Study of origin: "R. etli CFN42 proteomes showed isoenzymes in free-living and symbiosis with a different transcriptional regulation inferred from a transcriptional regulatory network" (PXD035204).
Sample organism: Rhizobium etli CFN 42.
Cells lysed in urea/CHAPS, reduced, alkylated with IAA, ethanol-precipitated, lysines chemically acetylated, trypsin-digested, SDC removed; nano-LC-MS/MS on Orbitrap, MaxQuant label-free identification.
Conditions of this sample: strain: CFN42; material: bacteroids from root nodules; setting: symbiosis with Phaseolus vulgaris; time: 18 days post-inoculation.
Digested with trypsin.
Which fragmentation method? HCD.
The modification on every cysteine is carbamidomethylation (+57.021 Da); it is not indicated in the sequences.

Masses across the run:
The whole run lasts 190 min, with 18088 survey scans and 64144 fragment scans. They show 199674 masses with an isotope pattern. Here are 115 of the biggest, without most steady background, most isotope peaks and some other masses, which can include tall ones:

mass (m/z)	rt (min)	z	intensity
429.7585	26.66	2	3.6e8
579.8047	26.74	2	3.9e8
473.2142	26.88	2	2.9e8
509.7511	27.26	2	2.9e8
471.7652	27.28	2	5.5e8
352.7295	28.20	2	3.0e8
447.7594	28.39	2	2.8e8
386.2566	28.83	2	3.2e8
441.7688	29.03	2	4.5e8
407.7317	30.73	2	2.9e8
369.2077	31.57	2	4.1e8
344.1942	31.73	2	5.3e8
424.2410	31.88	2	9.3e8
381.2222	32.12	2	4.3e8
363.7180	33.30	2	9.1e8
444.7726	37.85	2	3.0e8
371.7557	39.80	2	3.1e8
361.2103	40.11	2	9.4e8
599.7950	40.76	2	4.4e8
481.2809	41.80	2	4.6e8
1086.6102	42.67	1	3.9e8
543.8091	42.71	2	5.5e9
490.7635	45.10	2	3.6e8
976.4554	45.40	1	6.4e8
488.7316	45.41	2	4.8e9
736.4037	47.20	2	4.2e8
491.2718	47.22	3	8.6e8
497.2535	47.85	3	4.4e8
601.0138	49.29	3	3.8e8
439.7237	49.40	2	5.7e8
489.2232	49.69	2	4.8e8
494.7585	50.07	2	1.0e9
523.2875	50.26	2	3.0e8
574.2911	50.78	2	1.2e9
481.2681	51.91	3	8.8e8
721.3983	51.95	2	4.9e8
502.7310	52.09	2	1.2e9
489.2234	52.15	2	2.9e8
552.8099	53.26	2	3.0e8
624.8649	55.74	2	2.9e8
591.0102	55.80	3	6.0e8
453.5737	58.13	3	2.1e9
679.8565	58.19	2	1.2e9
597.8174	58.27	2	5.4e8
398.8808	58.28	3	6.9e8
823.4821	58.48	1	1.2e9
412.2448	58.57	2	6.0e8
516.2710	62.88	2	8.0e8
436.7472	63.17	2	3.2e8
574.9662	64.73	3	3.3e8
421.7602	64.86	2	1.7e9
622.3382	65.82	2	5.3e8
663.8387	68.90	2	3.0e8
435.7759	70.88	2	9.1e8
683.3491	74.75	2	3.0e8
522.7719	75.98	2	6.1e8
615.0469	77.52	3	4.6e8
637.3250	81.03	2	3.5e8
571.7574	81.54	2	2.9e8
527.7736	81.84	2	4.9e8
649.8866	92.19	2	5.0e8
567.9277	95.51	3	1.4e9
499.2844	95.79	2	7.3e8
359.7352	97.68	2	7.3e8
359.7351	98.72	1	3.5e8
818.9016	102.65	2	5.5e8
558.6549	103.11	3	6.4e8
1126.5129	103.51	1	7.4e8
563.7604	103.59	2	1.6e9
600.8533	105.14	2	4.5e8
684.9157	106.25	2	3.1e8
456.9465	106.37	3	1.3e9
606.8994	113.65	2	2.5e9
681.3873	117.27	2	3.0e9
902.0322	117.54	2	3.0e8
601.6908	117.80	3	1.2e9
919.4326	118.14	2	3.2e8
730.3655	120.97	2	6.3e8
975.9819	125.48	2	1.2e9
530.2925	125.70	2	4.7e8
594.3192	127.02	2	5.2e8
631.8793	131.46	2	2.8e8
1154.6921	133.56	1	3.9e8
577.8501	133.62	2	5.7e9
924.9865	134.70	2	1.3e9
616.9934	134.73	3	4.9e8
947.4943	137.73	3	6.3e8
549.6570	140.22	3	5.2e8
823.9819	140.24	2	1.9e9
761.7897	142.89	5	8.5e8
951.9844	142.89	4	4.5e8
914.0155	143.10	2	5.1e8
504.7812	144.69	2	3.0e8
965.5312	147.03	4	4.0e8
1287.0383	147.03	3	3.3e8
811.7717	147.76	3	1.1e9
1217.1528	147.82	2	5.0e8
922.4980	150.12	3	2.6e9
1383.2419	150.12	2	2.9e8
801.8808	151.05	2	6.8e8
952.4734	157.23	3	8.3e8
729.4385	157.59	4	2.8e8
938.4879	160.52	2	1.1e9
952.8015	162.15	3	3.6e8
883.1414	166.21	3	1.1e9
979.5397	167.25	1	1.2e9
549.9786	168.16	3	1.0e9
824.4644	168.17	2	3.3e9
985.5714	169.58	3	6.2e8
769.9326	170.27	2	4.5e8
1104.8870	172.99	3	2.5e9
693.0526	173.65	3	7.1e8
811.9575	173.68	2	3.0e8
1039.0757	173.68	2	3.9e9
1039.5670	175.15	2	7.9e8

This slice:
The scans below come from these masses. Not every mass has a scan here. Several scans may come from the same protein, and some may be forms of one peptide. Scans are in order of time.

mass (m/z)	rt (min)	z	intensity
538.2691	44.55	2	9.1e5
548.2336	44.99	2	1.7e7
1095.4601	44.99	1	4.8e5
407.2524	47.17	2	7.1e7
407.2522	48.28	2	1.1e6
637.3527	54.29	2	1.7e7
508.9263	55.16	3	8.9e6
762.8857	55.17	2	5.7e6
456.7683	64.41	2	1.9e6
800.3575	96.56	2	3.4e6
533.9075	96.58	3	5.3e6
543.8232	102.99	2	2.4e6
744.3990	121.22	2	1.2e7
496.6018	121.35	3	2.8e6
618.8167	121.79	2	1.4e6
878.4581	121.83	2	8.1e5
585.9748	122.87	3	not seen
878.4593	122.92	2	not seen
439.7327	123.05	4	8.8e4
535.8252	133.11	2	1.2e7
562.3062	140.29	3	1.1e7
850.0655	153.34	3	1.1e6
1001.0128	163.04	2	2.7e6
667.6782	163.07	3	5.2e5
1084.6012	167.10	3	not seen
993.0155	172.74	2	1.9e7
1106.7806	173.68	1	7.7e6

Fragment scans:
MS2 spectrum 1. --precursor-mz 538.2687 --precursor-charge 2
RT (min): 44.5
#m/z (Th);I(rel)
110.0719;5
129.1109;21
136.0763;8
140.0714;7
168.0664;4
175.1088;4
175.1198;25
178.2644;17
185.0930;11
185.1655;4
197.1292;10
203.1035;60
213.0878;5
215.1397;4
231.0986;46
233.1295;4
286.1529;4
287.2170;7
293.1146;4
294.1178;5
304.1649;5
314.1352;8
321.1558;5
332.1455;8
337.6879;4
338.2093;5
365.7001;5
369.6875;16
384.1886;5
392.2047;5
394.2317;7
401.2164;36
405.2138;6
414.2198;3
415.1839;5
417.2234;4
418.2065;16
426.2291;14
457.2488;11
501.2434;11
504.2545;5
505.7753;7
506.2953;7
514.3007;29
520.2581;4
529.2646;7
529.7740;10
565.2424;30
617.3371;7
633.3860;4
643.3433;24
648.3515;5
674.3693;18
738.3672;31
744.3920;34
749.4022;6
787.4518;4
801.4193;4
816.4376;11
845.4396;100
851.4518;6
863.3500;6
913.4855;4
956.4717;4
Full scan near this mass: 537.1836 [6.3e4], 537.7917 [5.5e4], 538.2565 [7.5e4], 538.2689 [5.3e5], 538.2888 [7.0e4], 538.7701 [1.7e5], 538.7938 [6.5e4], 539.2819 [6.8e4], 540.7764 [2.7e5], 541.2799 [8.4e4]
Ion assignments:
* 175.12 = y1
* 203.10 = a2
* 213.09 = b2-H2O
* 231.10 = b2
* 286.15 = y2-H2O
* 304.16 = y2
* 314.14 = b3-H2O
* 332.15 = b3
* 384.19 = y3-NH3
* 401.22 = y3
* 414.22 = y7-H2O++
* 415.18 = b4-H2O
* 514.30 = y4
* 529.26 = precursor-H2O++
* 643.34 = y5
* 744.39 = y6
* 845.44 = y7
* 956.47 = y8-H2O
Rank 1: TETTELPER (99%)
From: Electron transfer flavoprotein-ubiquinone oxidoreductase (etf, Q2KAM3)
Further peaks fit a co-eluting peptide: YPAQLSGGQR (2+), giving y4 417.22, y5 504.25, y6 617.34, y8 816.44, y9 913.49

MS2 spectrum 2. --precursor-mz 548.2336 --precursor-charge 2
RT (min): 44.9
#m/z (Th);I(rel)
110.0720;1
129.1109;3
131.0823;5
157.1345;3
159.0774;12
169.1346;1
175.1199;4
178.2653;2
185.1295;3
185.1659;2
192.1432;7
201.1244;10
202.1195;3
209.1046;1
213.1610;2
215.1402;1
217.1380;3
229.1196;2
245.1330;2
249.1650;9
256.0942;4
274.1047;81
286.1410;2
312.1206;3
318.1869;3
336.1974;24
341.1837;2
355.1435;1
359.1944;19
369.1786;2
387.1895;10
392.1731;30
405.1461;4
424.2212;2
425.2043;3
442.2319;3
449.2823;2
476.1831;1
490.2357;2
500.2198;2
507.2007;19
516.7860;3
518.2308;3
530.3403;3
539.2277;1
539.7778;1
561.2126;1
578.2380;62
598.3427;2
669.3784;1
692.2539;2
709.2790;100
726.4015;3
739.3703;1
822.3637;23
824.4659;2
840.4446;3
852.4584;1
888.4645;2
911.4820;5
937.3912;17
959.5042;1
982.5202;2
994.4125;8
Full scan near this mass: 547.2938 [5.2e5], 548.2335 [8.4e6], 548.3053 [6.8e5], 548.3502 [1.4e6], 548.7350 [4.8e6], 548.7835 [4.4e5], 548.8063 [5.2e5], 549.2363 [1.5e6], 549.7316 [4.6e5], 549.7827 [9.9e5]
Ion assignments:
* 131.08 = a2
* 159.08 = b2
* 175.12 = y1
* 201.12 = internal DI-CO
* 217.14 = internal IM-CO
* 229.12 = internal DI
* 245.13 = internal IM
* 256.09 = b3-H2O
* 274.10 = b3
* 286.14 = internal GDI
* 355.14 = y6++
* 359.19 = a4
* 369.18 = b4-H2O
* 387.19 = b4
* 392.17 = y3
* 490.24 = a5
* 500.22 = b5-H2O
* 507.20 = y4
* 518.23 = b5
* 539.23 = precursor-H2O++
* 561.21 = y5-NH3
* 578.24 = y5
* 692.25 = y6-NH3
* 709.28 = y6
* 822.36 = y7
* 937.39 = y8
* 994.41 = y9
Rank 1: TGDIMADGCR (99%)
From: 3-isopropylmalate dehydrogenase (leuB, Q2K2V0)

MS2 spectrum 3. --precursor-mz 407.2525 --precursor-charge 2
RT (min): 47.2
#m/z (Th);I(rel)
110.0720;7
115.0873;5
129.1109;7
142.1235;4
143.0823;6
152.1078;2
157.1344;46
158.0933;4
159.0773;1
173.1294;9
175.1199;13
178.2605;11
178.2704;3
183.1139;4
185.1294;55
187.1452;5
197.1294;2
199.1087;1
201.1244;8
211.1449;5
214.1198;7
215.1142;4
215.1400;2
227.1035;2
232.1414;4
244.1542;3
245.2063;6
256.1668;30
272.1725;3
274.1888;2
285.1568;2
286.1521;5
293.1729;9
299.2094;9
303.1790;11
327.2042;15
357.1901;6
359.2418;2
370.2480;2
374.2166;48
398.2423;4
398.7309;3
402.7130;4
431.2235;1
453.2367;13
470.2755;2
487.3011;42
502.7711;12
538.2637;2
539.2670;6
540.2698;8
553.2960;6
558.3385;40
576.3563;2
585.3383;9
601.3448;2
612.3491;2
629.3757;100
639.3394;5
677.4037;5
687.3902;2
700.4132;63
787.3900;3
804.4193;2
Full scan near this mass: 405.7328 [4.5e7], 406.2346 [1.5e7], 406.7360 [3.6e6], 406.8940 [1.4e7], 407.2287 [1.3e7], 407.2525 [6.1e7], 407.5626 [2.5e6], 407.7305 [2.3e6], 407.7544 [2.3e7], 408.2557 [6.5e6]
Ion assignments:
* 115.09 = internal AA-CO
* 143.08 = internal AA
* 157.13 = a2
* 158.09 = y1-NH3
* 175.12 = y1
* 185.13 = b2
* 214.12 = internal AAA
* 215.11 = y2-NH3
* 232.14 = y2
* 244.15 = y5++
* 256.17 = b3
* 286.15 = y3-NH3
* 299.21 = a4
* 303.18 = y3
* 327.20 = b4
* 357.19 = y4-NH3
* 374.22 = y4
* 470.28 = y5-NH3
* 487.30 = y5
* 558.34 = y6
* 612.35 = y7-NH3
* 629.38 = y7
* 700.41 = y8
Rank 1: IAAAIAAGR (65%); alternatively LAAAIAAGR (35%)
The I/L forms fit the peaks equally well.
From: Electron transfer flavoprotein-ubiquinone oxidoreductase (etf, Q2KAM3)

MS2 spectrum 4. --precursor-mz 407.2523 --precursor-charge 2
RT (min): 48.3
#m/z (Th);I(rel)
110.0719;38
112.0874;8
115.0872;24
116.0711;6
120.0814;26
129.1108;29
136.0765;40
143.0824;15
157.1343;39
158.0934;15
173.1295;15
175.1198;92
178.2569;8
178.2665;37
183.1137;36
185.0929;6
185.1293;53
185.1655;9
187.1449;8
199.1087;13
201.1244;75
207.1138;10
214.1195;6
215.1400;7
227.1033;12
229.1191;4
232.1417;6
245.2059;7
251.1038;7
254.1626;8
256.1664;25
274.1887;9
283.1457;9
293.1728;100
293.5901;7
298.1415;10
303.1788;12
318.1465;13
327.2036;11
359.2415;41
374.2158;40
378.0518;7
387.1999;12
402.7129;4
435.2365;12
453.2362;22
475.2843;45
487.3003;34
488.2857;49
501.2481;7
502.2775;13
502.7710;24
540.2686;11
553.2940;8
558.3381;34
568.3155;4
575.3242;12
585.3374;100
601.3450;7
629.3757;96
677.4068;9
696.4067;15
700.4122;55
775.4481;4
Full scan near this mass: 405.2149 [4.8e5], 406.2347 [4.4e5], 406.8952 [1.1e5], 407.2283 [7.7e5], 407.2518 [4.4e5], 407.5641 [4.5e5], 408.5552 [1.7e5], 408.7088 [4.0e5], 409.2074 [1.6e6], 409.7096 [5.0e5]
Ion assignments:
* 112.09 = imm(R-NH3)
* 157.13 = a2
* 158.09 = y1-NH3
* 175.12 = y1
* 185.13 = b2
* 214.12 = internal AAA
* 232.14 = y2
* 256.17 = b3
* 303.18 = y3
* 327.20 = b4
* 374.22 = y4
* 487.30 = y5
* 558.34 = y6
* 629.38 = y7
* 700.41 = y8
Rank 1: IAAAIAAGR (65%); alternatively LAAAIAAGR (35%)
The I/L forms fit the peaks equally well.
From: Electron transfer flavoprotein-ubiquinone oxidoreductase (etf, Q2KAM3)

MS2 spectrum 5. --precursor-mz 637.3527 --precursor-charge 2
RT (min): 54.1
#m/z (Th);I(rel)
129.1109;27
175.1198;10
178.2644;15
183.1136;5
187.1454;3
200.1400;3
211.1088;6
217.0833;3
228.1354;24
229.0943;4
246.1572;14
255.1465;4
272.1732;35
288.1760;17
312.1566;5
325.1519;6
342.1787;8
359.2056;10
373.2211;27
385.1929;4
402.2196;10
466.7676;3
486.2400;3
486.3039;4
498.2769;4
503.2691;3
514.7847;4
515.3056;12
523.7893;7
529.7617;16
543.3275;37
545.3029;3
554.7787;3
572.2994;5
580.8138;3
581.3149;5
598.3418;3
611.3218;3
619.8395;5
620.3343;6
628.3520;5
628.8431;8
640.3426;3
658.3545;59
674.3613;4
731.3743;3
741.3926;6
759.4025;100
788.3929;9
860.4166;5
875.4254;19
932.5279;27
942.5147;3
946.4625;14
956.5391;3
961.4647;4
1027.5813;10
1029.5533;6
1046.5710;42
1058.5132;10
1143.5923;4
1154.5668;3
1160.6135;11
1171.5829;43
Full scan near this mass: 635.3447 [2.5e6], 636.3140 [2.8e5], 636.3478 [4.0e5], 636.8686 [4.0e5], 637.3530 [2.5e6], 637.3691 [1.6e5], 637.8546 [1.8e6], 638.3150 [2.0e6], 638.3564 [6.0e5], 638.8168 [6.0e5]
Ion assignments: no ion series assigned
Rank 1: unidentified

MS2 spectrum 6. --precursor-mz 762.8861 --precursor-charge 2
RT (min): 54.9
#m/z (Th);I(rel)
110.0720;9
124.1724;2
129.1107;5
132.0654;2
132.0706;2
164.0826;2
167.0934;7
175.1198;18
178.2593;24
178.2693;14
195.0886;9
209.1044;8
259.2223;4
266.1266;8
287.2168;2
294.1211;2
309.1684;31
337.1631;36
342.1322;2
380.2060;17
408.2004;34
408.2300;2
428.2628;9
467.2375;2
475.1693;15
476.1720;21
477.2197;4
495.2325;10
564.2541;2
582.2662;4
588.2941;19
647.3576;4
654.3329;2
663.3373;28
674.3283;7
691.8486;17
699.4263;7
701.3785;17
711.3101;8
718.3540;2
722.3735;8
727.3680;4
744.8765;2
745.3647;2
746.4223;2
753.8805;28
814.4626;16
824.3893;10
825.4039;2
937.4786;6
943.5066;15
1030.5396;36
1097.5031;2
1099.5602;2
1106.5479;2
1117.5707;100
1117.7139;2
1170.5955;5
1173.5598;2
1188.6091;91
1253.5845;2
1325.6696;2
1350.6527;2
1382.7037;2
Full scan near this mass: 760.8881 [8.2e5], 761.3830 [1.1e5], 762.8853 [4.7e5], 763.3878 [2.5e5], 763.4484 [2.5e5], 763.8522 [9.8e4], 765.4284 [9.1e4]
Ion assignments:
* 110.07 = imm(H)
* 167.09 = internal GH-CO
* 175.12 = y1
* 195.09 = internal GH
* 209.10 = internal HA
* 266.13 = internal AGH
* 309.17 = a4
* 337.16 = b4
* 380.21 = a5
* 408.20 = b5
* 428.26 = y4
* 467.24 = a6
* 477.22 = b6-H2O
* 495.23 = b6
* 564.25 = b7-H2O
* 582.27 = b7
* 588.29 = y5
* 654.33 = y12-H2O++
* 663.34 = y12++
* 691.85 = y13++
* 701.38 = y6
* 711.31 = b8
* 727.37 = y14++
* 753.88 = precursor-H2O++
* 814.46 = y7
* 824.39 = b9
* 937.48 = b10
* 943.51 = y8
* 1030.54 = y9
* 1097.50 = b11
* 1099.56 = y10-H2O
* 1117.57 = y10
* 1170.60 = y11-H2O
* 1188.61 = y11
* 1325.67 = y12
* 1350.65 = b14
Rank 1: AAGHASSEIICGPVR (99%)
From: Two-component response regulator protein (feuP, Q2KAP5)

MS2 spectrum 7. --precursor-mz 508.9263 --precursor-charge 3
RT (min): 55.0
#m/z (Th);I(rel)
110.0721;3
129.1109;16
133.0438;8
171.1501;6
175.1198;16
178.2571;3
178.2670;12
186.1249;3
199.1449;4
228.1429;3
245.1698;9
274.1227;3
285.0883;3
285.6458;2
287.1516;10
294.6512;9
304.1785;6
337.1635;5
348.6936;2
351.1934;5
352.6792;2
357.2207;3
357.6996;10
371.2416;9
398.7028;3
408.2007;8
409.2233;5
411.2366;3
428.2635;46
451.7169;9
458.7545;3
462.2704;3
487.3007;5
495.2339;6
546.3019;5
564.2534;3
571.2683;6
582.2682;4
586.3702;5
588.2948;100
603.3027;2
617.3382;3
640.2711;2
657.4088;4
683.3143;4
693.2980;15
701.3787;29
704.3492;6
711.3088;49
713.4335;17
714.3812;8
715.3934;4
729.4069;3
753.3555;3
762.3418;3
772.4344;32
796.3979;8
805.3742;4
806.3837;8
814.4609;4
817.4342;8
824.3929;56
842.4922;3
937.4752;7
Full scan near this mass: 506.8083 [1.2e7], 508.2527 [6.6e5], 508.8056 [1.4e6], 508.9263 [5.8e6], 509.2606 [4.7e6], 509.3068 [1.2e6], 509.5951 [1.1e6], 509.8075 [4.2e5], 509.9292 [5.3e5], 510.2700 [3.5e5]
The same neutral mass as scan 6, at another charge and at about the same time. Recurring here: scan 6's b8, b9, b10, y1, y4, y5, y6 and y7.
Ion assignments:
* 110.07 = imm(H)
* 133.04 = imm(C(cam))
* 175.12 = y1
* 186.12 = y3++
* 274.12 = internal IC
* 294.65 = y5++
* 337.16 = b4
* 351.19 = y6++
* 371.24 = y3
* 408.20 = b5
* 411.24 = y4-NH3
* 428.26 = y4
* 495.23 = b6
* 564.25 = b7-H2O
* 571.27 = y5-NH3
* 582.27 = b7
* 588.29 = y5
* 683.31 = a8
* 693.30 = b8-H2O
* 701.38 = y6
* 711.31 = b8
* 796.40 = a9
* 806.38 = b9-H2O
* 814.46 = y7
* 824.39 = b9
* 937.48 = b10
Rank 1: AAGHASSEIICGPVR (99%)
From: Two-component response regulator protein (feuP, Q2KAP5)

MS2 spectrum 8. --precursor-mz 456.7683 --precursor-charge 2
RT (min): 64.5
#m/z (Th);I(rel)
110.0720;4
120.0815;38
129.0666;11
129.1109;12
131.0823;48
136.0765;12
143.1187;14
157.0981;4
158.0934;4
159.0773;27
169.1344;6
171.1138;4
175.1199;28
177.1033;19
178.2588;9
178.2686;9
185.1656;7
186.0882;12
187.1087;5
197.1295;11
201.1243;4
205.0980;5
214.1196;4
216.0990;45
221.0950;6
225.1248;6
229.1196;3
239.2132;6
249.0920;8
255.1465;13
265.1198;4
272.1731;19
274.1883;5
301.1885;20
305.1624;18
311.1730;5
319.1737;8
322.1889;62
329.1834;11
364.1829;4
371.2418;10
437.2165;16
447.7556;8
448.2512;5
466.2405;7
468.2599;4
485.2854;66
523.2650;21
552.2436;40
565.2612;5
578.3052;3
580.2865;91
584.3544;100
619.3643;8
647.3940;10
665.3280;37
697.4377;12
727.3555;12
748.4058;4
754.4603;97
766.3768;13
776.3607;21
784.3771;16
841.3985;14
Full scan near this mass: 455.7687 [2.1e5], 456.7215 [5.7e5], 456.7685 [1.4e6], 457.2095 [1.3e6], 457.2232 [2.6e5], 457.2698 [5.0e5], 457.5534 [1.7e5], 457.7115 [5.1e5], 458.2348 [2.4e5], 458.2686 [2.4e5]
Ion assignments:
* 129.07 = internal AG
* 131.08 = a2
* 143.12 = internal GL-CO
* 158.09 = y1-NH3
* 159.08 = b2
* 169.13 = internal VP-CO
* 171.11 = internal GL
* 175.12 = y1
* 197.13 = internal VP
* 214.12 = internal VN
* 216.10 = b3
* 255.15 = y2-NH3
* 272.17 = y2
* 301.19 = a4
* 311.17 = b4-H2O
* 329.18 = b4
* 371.24 = y3
* 448.25 = precursor-NH3++
* 468.26 = y4-NH3
* 485.29 = y4
* 584.35 = y5
* 697.44 = y6
* 754.46 = y7
Rank 1: SAGLVNVPR (99%)
From: Electron transfer flavoprotein-ubiquinone oxidoreductase (etf, Q2KAM3)

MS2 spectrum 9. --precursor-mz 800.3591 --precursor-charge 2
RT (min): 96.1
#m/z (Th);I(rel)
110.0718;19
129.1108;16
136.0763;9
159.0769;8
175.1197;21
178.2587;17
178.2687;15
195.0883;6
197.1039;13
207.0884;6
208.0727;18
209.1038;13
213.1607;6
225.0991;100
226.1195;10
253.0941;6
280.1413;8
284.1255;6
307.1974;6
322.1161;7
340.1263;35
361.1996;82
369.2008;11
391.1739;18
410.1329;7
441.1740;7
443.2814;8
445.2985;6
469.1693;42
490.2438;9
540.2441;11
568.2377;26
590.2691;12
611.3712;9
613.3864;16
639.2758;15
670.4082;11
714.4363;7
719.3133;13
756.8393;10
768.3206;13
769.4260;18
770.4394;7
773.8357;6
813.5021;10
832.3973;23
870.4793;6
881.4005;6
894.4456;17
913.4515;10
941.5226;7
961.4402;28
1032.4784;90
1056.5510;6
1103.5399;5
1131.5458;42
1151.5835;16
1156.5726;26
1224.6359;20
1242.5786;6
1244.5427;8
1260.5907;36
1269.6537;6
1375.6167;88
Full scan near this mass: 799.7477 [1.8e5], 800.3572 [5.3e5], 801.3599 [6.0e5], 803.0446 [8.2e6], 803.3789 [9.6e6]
Ion assignments:
* 110.07 = imm(H)
* 175.12 = y1
* 197.10 = a2
* 207.09 = b2-H2O
* 225.10 = b2
* 253.09 = internal HD
* 322.12 = b3-H2O
* 340.13 = b3
* 361.20 = y2
* 441.17 = a4
* 469.17 = b4
* 540.24 = a5
* 568.24 = b5
* 590.27 = y4
* 639.28 = b6
* 719.31 = y5
* 756.84 = y12++
* 768.32 = b7
* 832.40 = y6
* 881.40 = b8
* 961.44 = y7
* 1032.48 = y8
* 1131.55 = y9
* 1242.58 = y10-H2O
* 1260.59 = y10
* 1375.62 = y11
Rank 1: SHDEVAEIENDWR (99%)
From: Electron transfer flavoprotein-ubiquinone oxidoreductase (etf, Q2KAM3)

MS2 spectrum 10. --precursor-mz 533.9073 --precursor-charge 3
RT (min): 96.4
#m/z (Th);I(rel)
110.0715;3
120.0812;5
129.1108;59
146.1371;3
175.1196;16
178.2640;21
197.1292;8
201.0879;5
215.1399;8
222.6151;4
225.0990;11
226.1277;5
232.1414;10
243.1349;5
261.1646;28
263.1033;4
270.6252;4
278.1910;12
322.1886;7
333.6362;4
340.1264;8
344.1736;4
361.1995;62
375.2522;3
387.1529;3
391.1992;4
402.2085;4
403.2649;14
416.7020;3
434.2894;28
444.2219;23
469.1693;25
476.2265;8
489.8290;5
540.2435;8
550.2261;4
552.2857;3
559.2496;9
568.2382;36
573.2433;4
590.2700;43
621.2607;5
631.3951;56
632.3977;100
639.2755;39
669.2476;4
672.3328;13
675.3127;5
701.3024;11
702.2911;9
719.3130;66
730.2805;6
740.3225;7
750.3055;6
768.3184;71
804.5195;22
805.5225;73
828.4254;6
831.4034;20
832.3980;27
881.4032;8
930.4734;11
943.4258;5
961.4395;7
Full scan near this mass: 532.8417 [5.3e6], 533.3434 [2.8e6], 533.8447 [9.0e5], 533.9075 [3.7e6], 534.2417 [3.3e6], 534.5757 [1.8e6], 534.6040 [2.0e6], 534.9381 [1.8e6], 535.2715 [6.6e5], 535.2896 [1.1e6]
The same neutral mass as scan 9, in a different charge state and at about the same time. Recurring here: that scan's b7, b8, y1, y2, y4, y5, y6 and y7.
Ion assignments:
* 110.07 = imm(H)
* 175.12 = y1
* 201.09 = internal AE
* 215.14 = internal EI-CO
* 225.10 = b2
* 243.13 = internal EI
* 340.13 = b3
* 344.17 = y2-NH3
* 361.20 = y2
* 416.70 = y6++
* 469.17 = b4
* 476.23 = y3
* 540.24 = a5
* 550.23 = b5-H2O
* 568.24 = b5
* 573.24 = y4-NH3
* 590.27 = y4
* 621.26 = b6-H2O
* 639.28 = b6
* 701.30 = y5-H2O
* 702.29 = y5-NH3
* 719.31 = y5
* 740.32 = a7
* 750.31 = b7-H2O
* 768.32 = b7
* 832.40 = y6
* 881.40 = b8
* 943.43 = y7-H2O
* 961.44 = y7
Rank 1: SHDEVAEIENDWR (99%)
From: Electron transfer flavoprotein-ubiquinone oxidoreductase (etf, Q2KAM3)

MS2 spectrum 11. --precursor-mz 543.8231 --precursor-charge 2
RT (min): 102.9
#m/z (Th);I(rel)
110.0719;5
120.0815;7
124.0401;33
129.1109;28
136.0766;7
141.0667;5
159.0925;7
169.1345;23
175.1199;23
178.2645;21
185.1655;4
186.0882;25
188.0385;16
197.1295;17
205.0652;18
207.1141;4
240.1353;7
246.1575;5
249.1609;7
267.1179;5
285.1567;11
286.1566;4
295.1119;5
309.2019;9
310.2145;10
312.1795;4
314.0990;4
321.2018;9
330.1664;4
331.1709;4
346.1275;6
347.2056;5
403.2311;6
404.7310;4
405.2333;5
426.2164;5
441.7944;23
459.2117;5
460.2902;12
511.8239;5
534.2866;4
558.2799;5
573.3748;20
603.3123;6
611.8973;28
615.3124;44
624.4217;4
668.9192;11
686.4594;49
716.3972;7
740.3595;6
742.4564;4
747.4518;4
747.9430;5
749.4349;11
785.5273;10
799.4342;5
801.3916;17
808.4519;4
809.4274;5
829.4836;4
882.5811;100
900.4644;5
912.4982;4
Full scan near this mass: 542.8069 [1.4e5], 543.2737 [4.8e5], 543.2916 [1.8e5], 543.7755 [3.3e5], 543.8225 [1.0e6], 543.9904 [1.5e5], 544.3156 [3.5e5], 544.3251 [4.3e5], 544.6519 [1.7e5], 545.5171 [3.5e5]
Ion assignments:
* 141.07 = b2-CH4SO
* 175.12 = y1
* 205.07 = b2
* 246.16 = y2
* 310.21 = internal PVL
* 347.21 = y3
* 441.79 = y8++
* 460.29 = y4
* 511.82 = precursor-CH4SO++
* 573.37 = y5
* 686.46 = y6
* 785.53 = y7
* 882.58 = y8
Rank 1: GM(ox)PVLILTAR (99%)
From: Two-component response regulator protein (feuP, Q2KAP5)

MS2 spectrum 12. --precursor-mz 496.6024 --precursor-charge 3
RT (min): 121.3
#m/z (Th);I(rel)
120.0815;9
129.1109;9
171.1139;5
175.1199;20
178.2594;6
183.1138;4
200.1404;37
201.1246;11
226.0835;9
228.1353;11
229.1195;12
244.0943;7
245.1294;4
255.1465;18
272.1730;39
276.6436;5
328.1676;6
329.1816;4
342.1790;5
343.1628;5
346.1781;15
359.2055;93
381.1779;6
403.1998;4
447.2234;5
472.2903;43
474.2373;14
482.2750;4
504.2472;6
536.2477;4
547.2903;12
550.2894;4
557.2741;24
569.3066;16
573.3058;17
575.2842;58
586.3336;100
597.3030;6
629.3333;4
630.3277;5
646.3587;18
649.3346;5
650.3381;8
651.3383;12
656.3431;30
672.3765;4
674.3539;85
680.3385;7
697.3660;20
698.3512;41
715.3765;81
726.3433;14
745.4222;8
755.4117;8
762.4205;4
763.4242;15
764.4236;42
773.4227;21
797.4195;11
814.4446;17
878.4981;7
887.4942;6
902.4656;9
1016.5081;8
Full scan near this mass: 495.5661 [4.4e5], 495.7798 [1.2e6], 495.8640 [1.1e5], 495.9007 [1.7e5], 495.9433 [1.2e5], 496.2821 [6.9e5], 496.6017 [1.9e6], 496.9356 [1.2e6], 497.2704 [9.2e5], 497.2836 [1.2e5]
Ion assignments:
* 120.08 = imm(F)
* 171.11 = a2
* 175.12 = y1
* 183.11 = internal LS-H2O
* 201.12 = internal LS
* 226.08 = internal EN-H2O
* 228.14 = y4-NH3++
* 229.12 = internal VE
* 244.09 = internal EN
* 245.13 = internal PF
* 255.15 = y2-NH3
* 272.17 = y2
* 328.17 = b3-H2O
* 329.18 = internal TGAV
* 342.18 = y3-NH3
* 343.16 = internal VEN
* 346.18 = b3
* 359.21 = y3
* 403.20 = internal PFTG
* 447.22 = b4
* 472.29 = y4
* 474.24 = internal PFTGA
* 504.25 = b5
* 547.29 = a6
* 557.27 = b6-H2O
* 569.31 = y5-NH3
* 573.31 = internal PFTGAV
* 575.28 = b6
* 586.33 = y5
* 646.36 = a7
* 656.34 = b7-H2O
* 674.35 = b7
* 697.37 = y6-H2O
* 698.35 = y6-NH3
* 715.38 = y6
* 745.42 = a8
* 755.41 = b8-H2O
* 773.42 = b8
* 797.42 = y7-NH3
* 814.44 = y7
* 902.47 = b9
* 1016.51 = b10
Rank 1: TPFTGAVVENLSPR (98%)
From: Serine protease DO-like protein (degPch3, Q2K9I4)

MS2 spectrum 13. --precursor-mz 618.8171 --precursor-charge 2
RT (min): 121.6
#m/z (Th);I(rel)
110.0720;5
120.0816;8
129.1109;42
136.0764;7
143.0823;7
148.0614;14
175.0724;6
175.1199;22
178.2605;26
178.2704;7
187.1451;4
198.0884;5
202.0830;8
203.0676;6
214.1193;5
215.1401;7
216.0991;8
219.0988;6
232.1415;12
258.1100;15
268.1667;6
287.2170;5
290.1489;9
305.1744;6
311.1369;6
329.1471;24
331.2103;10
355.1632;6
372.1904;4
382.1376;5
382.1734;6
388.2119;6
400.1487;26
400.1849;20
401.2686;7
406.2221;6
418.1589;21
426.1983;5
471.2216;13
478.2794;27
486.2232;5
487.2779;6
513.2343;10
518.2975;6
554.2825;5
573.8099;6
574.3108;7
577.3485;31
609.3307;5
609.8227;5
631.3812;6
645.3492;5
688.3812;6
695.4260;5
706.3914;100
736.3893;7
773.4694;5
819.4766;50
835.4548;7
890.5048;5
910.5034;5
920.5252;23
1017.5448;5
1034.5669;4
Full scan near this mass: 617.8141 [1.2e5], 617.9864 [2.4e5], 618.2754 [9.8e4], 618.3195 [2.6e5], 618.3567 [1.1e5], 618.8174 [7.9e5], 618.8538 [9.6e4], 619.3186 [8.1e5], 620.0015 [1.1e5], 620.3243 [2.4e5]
Ion assignments:
* 120.08 = imm(F)
* 175.07 = a2
* 175.12 = y1
* 187.15 = internal TI-CO
* 198.09 = internal NT-H2O
* 202.08 = internal SN
* 203.07 = b2
* 215.14 = internal TI
* 216.10 = internal NT
* 232.14 = y2
* 331.21 = y3
* 400.15 = b4-H2O
* 418.16 = b4
* 478.28 = y4
* 513.23 = b5-H2O
* 577.35 = y5
* 688.38 = y6-H2O
* 706.39 = y6
* 819.48 = y7
* 920.53 = y8
* 1017.54 = y9-NH3
* 1034.57 = y9
Rank 1: DSNTIEVFVGR (99%)
From: Two-component response regulator protein (feuP, Q2KAP5)

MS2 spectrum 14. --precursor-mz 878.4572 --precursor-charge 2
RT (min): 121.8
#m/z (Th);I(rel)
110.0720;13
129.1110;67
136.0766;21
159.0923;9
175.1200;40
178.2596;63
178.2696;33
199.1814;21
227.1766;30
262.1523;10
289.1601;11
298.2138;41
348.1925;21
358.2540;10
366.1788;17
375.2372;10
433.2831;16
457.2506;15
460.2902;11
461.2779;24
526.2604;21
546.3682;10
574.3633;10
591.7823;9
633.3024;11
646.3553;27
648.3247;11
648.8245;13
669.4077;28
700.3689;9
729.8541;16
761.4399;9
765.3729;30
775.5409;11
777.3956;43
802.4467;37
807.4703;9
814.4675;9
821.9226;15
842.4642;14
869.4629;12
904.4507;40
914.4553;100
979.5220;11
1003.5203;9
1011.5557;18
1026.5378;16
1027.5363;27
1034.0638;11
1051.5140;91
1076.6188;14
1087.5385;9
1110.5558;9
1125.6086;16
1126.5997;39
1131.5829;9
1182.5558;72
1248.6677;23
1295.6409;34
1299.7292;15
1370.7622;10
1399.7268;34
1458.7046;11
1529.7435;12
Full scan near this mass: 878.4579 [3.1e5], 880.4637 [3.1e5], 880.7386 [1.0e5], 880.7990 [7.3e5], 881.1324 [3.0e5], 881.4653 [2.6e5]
Ion assignments:
* 110.07 = imm(H)
* 136.08 = imm(Y)
* 175.12 = y1
* 199.18 = a2
* 227.18 = b2
* 262.15 = y2
* 298.21 = b3
* 348.19 = internal LAY
* 433.28 = a4
* 460.29 = y4
* 461.28 = b4
* 526.26 = y9++
* 546.37 = a5
* 574.36 = b5
* 591.78 = y10++
* 646.36 = y6
* 648.32 = y11++
* 648.82 = b11++
* 729.85 = y12++
* 765.37 = y13++
* 777.40 = y7
* 814.47 = a7
* 821.92 = y14++
* 842.46 = b7
* 914.46 = y8
* 979.52 = b8
* 1051.51 = y9
* 1110.56 = b9
* 1182.56 = y10
* 1295.64 = y11
* 1458.70 = y12
* 1529.74 = y13
Rank 1: LLAYLMHHMGEVVSR (99%)
From: Two-component response regulator protein (feuP, Q2KAP5)

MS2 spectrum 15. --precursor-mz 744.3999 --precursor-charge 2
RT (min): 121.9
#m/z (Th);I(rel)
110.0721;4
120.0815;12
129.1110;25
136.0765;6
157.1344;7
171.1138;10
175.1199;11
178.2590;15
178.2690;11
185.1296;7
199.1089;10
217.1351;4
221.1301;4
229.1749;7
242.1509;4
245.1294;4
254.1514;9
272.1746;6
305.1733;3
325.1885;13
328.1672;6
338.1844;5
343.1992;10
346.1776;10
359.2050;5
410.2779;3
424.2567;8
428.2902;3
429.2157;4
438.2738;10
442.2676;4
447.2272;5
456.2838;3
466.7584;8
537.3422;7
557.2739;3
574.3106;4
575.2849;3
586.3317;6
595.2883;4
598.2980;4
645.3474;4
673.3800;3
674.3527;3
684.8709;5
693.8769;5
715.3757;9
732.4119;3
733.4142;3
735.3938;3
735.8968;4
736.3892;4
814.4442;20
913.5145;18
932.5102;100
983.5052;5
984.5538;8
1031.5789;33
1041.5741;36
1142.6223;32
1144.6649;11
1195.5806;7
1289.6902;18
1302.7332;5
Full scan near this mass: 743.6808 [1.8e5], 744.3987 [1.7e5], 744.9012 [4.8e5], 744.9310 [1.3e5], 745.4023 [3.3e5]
The same neutral mass as scan 12, at another charge. The peaks in common include that scan's b6, b7, y1, y2, y3, y5, y6 and y7.
Ion assignments:
* 120.08 = imm(F)
* 171.11 = a2
* 175.12 = y1
* 199.11 = b2
* 217.14 = internal PF-CO
* 245.13 = internal PF
* 272.17 = y2
* 328.17 = b3-H2O
* 346.18 = b3
* 359.21 = y3
* 429.22 = b4-H2O
* 447.23 = b4
* 557.27 = b6-H2O
* 575.28 = b6
* 586.33 = y5
* 645.35 = y12++
* 674.35 = b7
* 684.87 = y13-H2O++
* 693.88 = y13++
* 715.38 = y6
* 735.39 = precursor-H2O++
* 735.90 = precursor-H2O++ 13C
* 814.44 = y7
* 913.51 = y8
* 984.55 = y9
* 1041.57 = y10
* 1142.62 = y11
* 1289.69 = y12
Rank 1: TPFTGAVVENLSPR (99%)
From: Serine protease DO-like protein (degPch3, Q2K9I4)

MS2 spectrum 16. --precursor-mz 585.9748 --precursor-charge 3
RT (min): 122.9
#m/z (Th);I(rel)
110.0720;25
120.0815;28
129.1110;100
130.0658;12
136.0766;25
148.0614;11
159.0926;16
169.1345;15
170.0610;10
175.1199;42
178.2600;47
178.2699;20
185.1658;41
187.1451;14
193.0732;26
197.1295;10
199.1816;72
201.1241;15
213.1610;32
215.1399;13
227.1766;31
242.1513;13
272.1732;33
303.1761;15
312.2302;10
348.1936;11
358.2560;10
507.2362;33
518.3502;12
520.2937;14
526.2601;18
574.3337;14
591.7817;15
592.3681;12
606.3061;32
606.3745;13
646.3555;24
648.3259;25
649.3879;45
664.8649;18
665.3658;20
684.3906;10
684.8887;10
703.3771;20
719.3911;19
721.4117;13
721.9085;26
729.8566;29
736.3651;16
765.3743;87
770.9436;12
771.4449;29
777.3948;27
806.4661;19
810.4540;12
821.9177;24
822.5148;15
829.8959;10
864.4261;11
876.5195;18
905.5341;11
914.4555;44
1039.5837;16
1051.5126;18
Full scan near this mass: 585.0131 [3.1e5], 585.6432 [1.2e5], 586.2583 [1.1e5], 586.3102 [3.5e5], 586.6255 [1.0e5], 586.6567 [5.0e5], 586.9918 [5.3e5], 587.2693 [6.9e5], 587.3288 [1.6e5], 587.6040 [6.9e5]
Same neutral mass as scan 14, in a different charge state. Shared peaks include that scan's y8, y9, y9++, y10++, y11++, y12++, y13++ and y14++.
Ion assignments:
* 110.07 = imm(H)
* 136.08 = imm(Y)
* 175.12 = y1
* 199.18 = a2
* 227.18 = b2
* 348.19 = internal LAY
* 526.26 = y9++
* 591.78 = y10++
* 646.36 = y6
* 648.33 = y11++
* 729.86 = y12++
* 765.37 = y13++
* 777.39 = y7
* 821.92 = y14++
* 914.46 = y8
* 1051.51 = y9
Rank 1: LLAYLMHHMGEVVSR (99%)
From: Two-component response regulator protein (feuP, Q2KAP5)

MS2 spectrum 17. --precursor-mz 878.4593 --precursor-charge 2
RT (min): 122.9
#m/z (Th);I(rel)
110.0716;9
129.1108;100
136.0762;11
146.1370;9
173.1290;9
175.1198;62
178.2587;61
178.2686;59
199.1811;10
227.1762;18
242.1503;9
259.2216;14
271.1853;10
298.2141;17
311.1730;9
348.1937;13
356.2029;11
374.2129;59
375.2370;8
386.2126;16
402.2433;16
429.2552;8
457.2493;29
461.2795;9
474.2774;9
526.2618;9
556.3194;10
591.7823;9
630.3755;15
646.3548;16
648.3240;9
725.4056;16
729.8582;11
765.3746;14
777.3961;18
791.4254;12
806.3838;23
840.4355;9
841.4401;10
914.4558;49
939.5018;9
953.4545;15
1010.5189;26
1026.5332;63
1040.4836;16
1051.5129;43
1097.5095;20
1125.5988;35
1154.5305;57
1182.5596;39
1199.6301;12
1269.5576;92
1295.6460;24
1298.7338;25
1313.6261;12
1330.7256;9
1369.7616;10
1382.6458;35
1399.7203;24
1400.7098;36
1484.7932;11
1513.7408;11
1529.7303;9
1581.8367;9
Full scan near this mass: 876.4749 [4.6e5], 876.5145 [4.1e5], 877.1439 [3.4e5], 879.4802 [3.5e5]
Same neutral mass as scan 16, at another charge and at about the same time. Shared peaks include that scan's y7, y8, y9, y9++, y10++, y11++, y12++ and y13++.
Ion assignments:
* 110.07 = imm(H)
* 136.08 = imm(Y)
* 175.12 = y1
* 199.18 = a2
* 227.18 = b2
* 298.21 = b3
* 348.19 = internal LAY
* 461.28 = b4
* 526.26 = y9++
* 591.78 = y10++
* 646.35 = y6
* 648.32 = y11++
* 729.86 = y12++
* 765.37 = y13++
* 777.40 = y7
* 914.46 = y8
* 1051.51 = y9
* 1182.56 = y10
* 1295.65 = y11
* 1529.73 = y13
Rank 1: LLAYLMHHMGEVVSR (99%)
From: Two-component response regulator protein (feuP, Q2KAP5)

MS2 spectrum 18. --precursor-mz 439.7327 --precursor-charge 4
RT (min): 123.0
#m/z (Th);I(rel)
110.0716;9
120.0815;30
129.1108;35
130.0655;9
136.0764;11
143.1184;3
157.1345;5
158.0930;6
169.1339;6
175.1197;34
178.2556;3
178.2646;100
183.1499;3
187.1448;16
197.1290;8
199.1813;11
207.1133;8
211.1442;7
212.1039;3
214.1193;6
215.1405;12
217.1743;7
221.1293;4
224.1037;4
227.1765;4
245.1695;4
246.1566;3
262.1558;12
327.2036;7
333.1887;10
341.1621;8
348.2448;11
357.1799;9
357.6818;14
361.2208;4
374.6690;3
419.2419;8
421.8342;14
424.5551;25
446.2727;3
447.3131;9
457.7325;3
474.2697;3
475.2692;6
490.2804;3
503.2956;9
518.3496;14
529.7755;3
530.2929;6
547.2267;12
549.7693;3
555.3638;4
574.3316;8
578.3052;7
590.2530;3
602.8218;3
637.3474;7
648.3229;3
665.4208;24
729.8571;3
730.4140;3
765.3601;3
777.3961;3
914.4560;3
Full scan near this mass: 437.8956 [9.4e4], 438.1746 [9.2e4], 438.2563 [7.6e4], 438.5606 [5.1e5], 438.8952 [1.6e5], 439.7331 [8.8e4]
Same neutral mass as scan 16, in a different charge state and at about the same time. Shared peaks include scan 16's b2, y1, y7, y8, y11++ and y12++.
Ion assignments:
* 110.07 = imm(H)
* 136.08 = imm(Y)
* 158.09 = y1-NH3
* 175.12 = y1
* 199.18 = a2
* 227.18 = b2
* 262.16 = y2
* 361.22 = y3
* 457.73 = y8++
* 648.32 = y11++
* 729.86 = y12++
* 777.40 = y7
* 914.46 = y8
Rank 1: LLAYLMHHMGEVVSR (99%)
From: Two-component response regulator protein (feuP, Q2KAP5)

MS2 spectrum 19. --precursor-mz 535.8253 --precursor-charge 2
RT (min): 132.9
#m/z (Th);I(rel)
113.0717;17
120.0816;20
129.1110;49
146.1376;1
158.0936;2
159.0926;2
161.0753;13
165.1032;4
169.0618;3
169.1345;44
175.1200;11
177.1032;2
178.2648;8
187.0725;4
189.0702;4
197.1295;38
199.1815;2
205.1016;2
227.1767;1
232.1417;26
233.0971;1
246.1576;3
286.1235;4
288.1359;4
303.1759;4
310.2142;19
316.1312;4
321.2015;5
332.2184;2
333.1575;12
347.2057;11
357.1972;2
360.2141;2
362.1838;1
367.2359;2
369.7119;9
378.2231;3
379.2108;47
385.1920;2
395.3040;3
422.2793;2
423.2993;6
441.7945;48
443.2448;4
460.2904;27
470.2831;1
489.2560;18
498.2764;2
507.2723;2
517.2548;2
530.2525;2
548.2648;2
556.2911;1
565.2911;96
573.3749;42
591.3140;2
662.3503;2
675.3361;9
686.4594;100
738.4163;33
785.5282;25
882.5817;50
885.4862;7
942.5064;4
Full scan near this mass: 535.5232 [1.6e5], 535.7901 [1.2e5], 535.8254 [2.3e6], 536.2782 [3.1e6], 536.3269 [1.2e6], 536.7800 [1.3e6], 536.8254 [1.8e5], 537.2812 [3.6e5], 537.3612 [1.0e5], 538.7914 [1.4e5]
Relative to scan 11, the neutral mass is about 16.00 Da lighter. The peaks in common include scan 11's y2, y3, y4, y5, y6, y7, y8 and y8++. Shifted by that mass: scan 11's b2 to 189.07.
Ion assignments:
* 158.09 = y1-NH3
* 161.08 = a2
* 175.12 = y1
* 189.07 = b2
* 246.16 = y2
* 286.12 = b3
* 310.21 = internal PVL
* 347.21 = y3
* 357.20 = a4
* 385.19 = b4
* 423.30 = internal PVLI
* 441.79 = y8++
* 460.29 = y4
* 470.28 = a5
* 498.28 = b5
* 573.37 = y5
* 686.46 = y6
* 785.53 = y7
* 882.58 = y8
Rank 1: GMPVLILTAR (99%)
From: Two-component response regulator protein (feuP, Q2KAP5)

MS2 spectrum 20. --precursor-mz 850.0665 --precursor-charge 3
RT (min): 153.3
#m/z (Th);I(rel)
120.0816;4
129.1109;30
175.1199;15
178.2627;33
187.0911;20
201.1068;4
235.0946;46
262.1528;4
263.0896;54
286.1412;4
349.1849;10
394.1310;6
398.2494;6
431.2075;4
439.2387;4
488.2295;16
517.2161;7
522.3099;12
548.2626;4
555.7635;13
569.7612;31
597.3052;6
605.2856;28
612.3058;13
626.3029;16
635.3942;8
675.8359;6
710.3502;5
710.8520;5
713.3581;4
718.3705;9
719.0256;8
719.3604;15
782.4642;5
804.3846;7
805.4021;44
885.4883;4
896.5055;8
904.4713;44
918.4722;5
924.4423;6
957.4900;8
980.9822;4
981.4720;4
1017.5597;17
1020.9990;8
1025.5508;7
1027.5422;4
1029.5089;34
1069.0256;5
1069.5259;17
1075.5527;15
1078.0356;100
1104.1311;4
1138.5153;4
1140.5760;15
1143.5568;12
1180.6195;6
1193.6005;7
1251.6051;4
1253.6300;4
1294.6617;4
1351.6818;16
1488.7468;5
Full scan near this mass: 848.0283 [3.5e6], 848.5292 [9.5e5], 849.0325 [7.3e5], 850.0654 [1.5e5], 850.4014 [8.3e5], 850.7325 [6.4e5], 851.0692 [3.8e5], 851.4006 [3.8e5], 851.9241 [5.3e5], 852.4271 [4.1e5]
Ion assignments:
* 175.12 = y1
* 235.09 = a2
* 263.09 = b2
* 394.13 = b3
* 439.24 = internal MPPL
* 548.26 = y4
* 605.29 = y5
* 718.37 = y6
* 719.03 = y19+++
* 719.36 = y19+++ 13C
* 805.40 = y7
* 904.47 = y8
* 924.44 = y16++
* 980.98 = y17++
* 1017.56 = y9
* 1021.00 = y18-NH3++
* 1029.51 = y18++
* 1069.03 = y19-H2O++
* 1069.53 = y19-NH3++
* 1078.04 = y19++
* 1143.56 = y20++
* 1180.62 = y10
* 1294.66 = y11
* 1351.68 = y12
* 1488.75 = y13
Rank 1: MMMPPLMNNHGNYIVSLGNVCR (99%)
From: Electron transfer flavoprotein-ubiquinone oxidoreductase (etf, Q2KAM3)

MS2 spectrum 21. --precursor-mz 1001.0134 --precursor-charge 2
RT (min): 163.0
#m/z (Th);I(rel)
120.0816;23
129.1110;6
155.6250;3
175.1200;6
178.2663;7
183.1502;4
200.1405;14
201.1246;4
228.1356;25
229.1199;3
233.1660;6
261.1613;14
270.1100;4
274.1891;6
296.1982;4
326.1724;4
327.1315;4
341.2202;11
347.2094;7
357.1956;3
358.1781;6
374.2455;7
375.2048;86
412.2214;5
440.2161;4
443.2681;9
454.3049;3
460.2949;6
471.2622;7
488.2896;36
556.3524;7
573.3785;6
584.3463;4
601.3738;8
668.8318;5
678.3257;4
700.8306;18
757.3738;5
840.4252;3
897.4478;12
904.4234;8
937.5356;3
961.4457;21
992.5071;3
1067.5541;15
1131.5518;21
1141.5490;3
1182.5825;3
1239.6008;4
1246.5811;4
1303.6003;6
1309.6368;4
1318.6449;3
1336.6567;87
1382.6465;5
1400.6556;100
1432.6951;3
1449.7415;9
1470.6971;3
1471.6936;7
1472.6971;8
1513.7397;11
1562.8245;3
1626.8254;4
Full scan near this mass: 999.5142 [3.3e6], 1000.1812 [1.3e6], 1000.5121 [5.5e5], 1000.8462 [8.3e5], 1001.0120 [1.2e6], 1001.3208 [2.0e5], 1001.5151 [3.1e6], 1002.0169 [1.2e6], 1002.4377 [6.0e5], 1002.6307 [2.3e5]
Ion assignments:
* 120.08 = imm(F)
* 175.12 = y1
* 200.14 = a2
* 201.12 = internal EV-CO
* 228.14 = b2
* 229.12 = internal EV
* 233.17 = internal LF-CO
* 261.16 = internal LF
* 270.11 = internal PGD
* 274.19 = y2
* 327.13 = internal PGDG
* 347.21 = a3
* 357.20 = b3-H2O
* 358.18 = b3-NH3
* 374.25 = internal LFL
* 375.20 = b3
* 440.22 = internal PGDGI
* 460.29 = a4
* 471.26 = b4-NH3
* 488.29 = b4
* 573.38 = a5
* 584.35 = b5-NH3
* 601.37 = b5
* 668.83 = y14-CH4SO++
* 678.33 = y6
* 700.83 = y14++
* 757.37 = y15++
* 840.43 = y8-CH4SO
* 897.45 = y9-CH4SO
* 904.42 = y8
* 961.45 = y9
* 992.51 = precursor-NH3++
* 1067.55 = y11-CH4SO
* 1131.55 = y11
* 1182.58 = y12-CH4SO
* 1239.60 = y13-CH4SO
* 1246.58 = y12
* 1303.60 = y13
* 1336.66 = y14-CH4SO
* 1382.65 = y14-H2O
* 1400.66 = y14
* 1449.74 = y15-CH4SO
* 1513.74 = y15
* 1562.82 = y16-CH4SO
* 1626.83 = y16
Rank 1: NLFLLPGDGIGPEAM(ox)GEVR (99%)
From: 3-isopropylmalate dehydrogenase (leuB, Q2K2V0)

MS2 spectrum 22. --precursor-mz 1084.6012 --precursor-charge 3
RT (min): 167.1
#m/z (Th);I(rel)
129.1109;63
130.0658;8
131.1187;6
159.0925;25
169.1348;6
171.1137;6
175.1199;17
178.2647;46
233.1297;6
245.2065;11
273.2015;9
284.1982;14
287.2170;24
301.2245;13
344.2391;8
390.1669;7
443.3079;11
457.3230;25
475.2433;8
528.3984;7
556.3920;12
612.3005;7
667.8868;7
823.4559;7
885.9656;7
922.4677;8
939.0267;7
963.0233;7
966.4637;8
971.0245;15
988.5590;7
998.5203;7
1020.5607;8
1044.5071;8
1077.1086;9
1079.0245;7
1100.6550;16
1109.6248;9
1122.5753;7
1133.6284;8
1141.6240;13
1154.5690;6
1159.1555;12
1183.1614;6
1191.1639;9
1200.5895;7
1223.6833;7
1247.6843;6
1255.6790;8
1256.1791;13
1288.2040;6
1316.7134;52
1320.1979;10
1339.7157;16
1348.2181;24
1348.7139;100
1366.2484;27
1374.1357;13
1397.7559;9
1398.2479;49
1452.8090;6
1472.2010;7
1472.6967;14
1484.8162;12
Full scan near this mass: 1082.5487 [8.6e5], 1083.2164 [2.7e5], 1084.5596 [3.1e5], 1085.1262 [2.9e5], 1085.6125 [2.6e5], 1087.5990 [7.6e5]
Ion assignments: no ion series assigned
Rank 1: unidentified

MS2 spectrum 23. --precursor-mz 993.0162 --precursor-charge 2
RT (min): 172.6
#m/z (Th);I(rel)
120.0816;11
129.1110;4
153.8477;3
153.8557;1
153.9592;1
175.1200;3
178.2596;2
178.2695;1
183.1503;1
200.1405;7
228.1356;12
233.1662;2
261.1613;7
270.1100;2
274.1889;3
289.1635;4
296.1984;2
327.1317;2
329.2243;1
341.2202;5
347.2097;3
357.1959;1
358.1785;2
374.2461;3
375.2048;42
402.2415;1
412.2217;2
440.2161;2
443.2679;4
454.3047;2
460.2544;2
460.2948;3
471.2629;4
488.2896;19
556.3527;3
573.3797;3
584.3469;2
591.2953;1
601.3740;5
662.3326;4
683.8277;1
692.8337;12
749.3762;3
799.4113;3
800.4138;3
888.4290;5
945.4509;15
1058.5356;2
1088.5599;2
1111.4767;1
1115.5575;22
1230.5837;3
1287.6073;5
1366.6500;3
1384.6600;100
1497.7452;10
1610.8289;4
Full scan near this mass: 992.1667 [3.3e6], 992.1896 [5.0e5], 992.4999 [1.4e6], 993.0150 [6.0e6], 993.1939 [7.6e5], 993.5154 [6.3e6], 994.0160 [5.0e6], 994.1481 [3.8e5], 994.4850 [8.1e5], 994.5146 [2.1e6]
Against scan 21, the neutral mass is about 15.99 Da lighter. Shared peaks include scan 21's b2, b3, b4, b5, y1 and y2. Shifted by that mass: scan 21's y6 to 662.33, y8 to 888.43, y9 to 945.45, y11 to 1115.56, y12 to 1230.58.
Ion assignments:
* 120.08 = imm(F)
* 175.12 = y1
* 200.14 = a2
* 228.14 = b2
* 233.17 = internal LF-CO
* 261.16 = internal LF
* 270.11 = internal PGD
* 274.19 = y2
* 327.13 = internal PGDG
* 347.21 = a3
* 357.20 = b3-H2O
* 358.18 = b3-NH3
* 374.25 = internal LFL
* 375.20 = b3
* 440.22 = internal PGDGI
* 460.25 = y4
* 460.29 = a4
* 471.26 = b4-NH3
* 488.29 = b4
* 573.38 = a5
* 584.35 = b5-NH3
* 591.30 = y5
* 601.37 = b5
* 662.33 = y6
* 683.83 = y14-H2O++
* 692.83 = y14++
* 749.38 = y15++
* 888.43 = y8
* 945.45 = y9
* 1058.54 = y10
* 1115.56 = y11
* 1230.58 = y12
* 1287.61 = y13
* 1366.65 = y14-H2O
* 1384.66 = y14
* 1497.75 = y15
* 1610.83 = y16
Rank 1: NLFLLPGDGIGPEAMGEVR (99%)
From: 3-isopropylmalate dehydrogenase (leuB, Q2K2V0)

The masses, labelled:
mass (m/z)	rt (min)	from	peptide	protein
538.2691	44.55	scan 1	TETTELPER	etf
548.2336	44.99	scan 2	TGDIMADGCR	leuB
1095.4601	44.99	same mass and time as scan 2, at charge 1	TGDIMADGCR	leuB
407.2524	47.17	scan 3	IAAAIAAGR (I or L uncertain)	etf
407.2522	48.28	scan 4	IAAAIAAGR (I or L uncertain)	etf
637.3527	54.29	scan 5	unknown	-
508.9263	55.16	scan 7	AAGHASSEIICGPVR	feuP
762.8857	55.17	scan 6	AAGHASSEIICGPVR	feuP
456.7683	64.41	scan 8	SAGLVNVPR	etf
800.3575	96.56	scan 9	SHDEVAEIENDWR	etf
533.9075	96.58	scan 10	SHDEVAEIENDWR	etf
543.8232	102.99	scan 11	GM(ox)PVLILTAR	feuP
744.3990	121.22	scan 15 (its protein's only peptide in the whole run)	TPFTGAVVENLSPR	degPch3 (rests on one peptide)
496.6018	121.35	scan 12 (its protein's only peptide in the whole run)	TPFTGAVVENLSPR	degPch3 (rests on one peptide)
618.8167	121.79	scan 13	DSNTIEVFVGR	feuP
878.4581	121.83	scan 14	LLAYLMHHMGEVVSR	feuP
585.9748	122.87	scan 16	LLAYLMHHMGEVVSR	feuP
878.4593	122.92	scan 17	LLAYLMHHMGEVVSR	feuP
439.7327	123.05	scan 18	LLAYLMHHMGEVVSR	feuP
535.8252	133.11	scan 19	GMPVLILTAR	feuP
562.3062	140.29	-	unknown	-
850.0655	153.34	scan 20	MMMPPLMNNHGNYIVSLGNVCR	etf
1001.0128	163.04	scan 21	NLFLLPGDGIGPEAM(ox)GEVR	leuB
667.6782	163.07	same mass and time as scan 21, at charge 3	NLFLLPGDGIGPEAM(ox)GEVR	leuB
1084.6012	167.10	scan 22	unknown	-
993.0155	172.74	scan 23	NLFLLPGDGIGPEAMGEVR	leuB
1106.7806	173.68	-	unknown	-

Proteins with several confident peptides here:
- Scans 1, 3, 4, 8, 9, 10 and 20: 5 peptides of Electron transfer flavoprotein-ubiquinone oxidoreductase (etf, Q2KAM3). These scans cover residues 2-10, 104-125, 330-338 and 356-377 of its 554 residues.
- Scans 2, 21 and 23: 2 peptides of 3-isopropylmalate dehydrogenase (leuB, Q2K2V0). These scans cover residues 5-23 and 341-350 of its 370 residues.
- Scans 6, 7, 11, 13, 14, 16, 17, 18 and 19: 4 peptides of Two-component response regulator protein (feuP, Q2KAP5). These scans cover residues 72-81, 119-133, 157-171 and 186-196 of its 223 residues.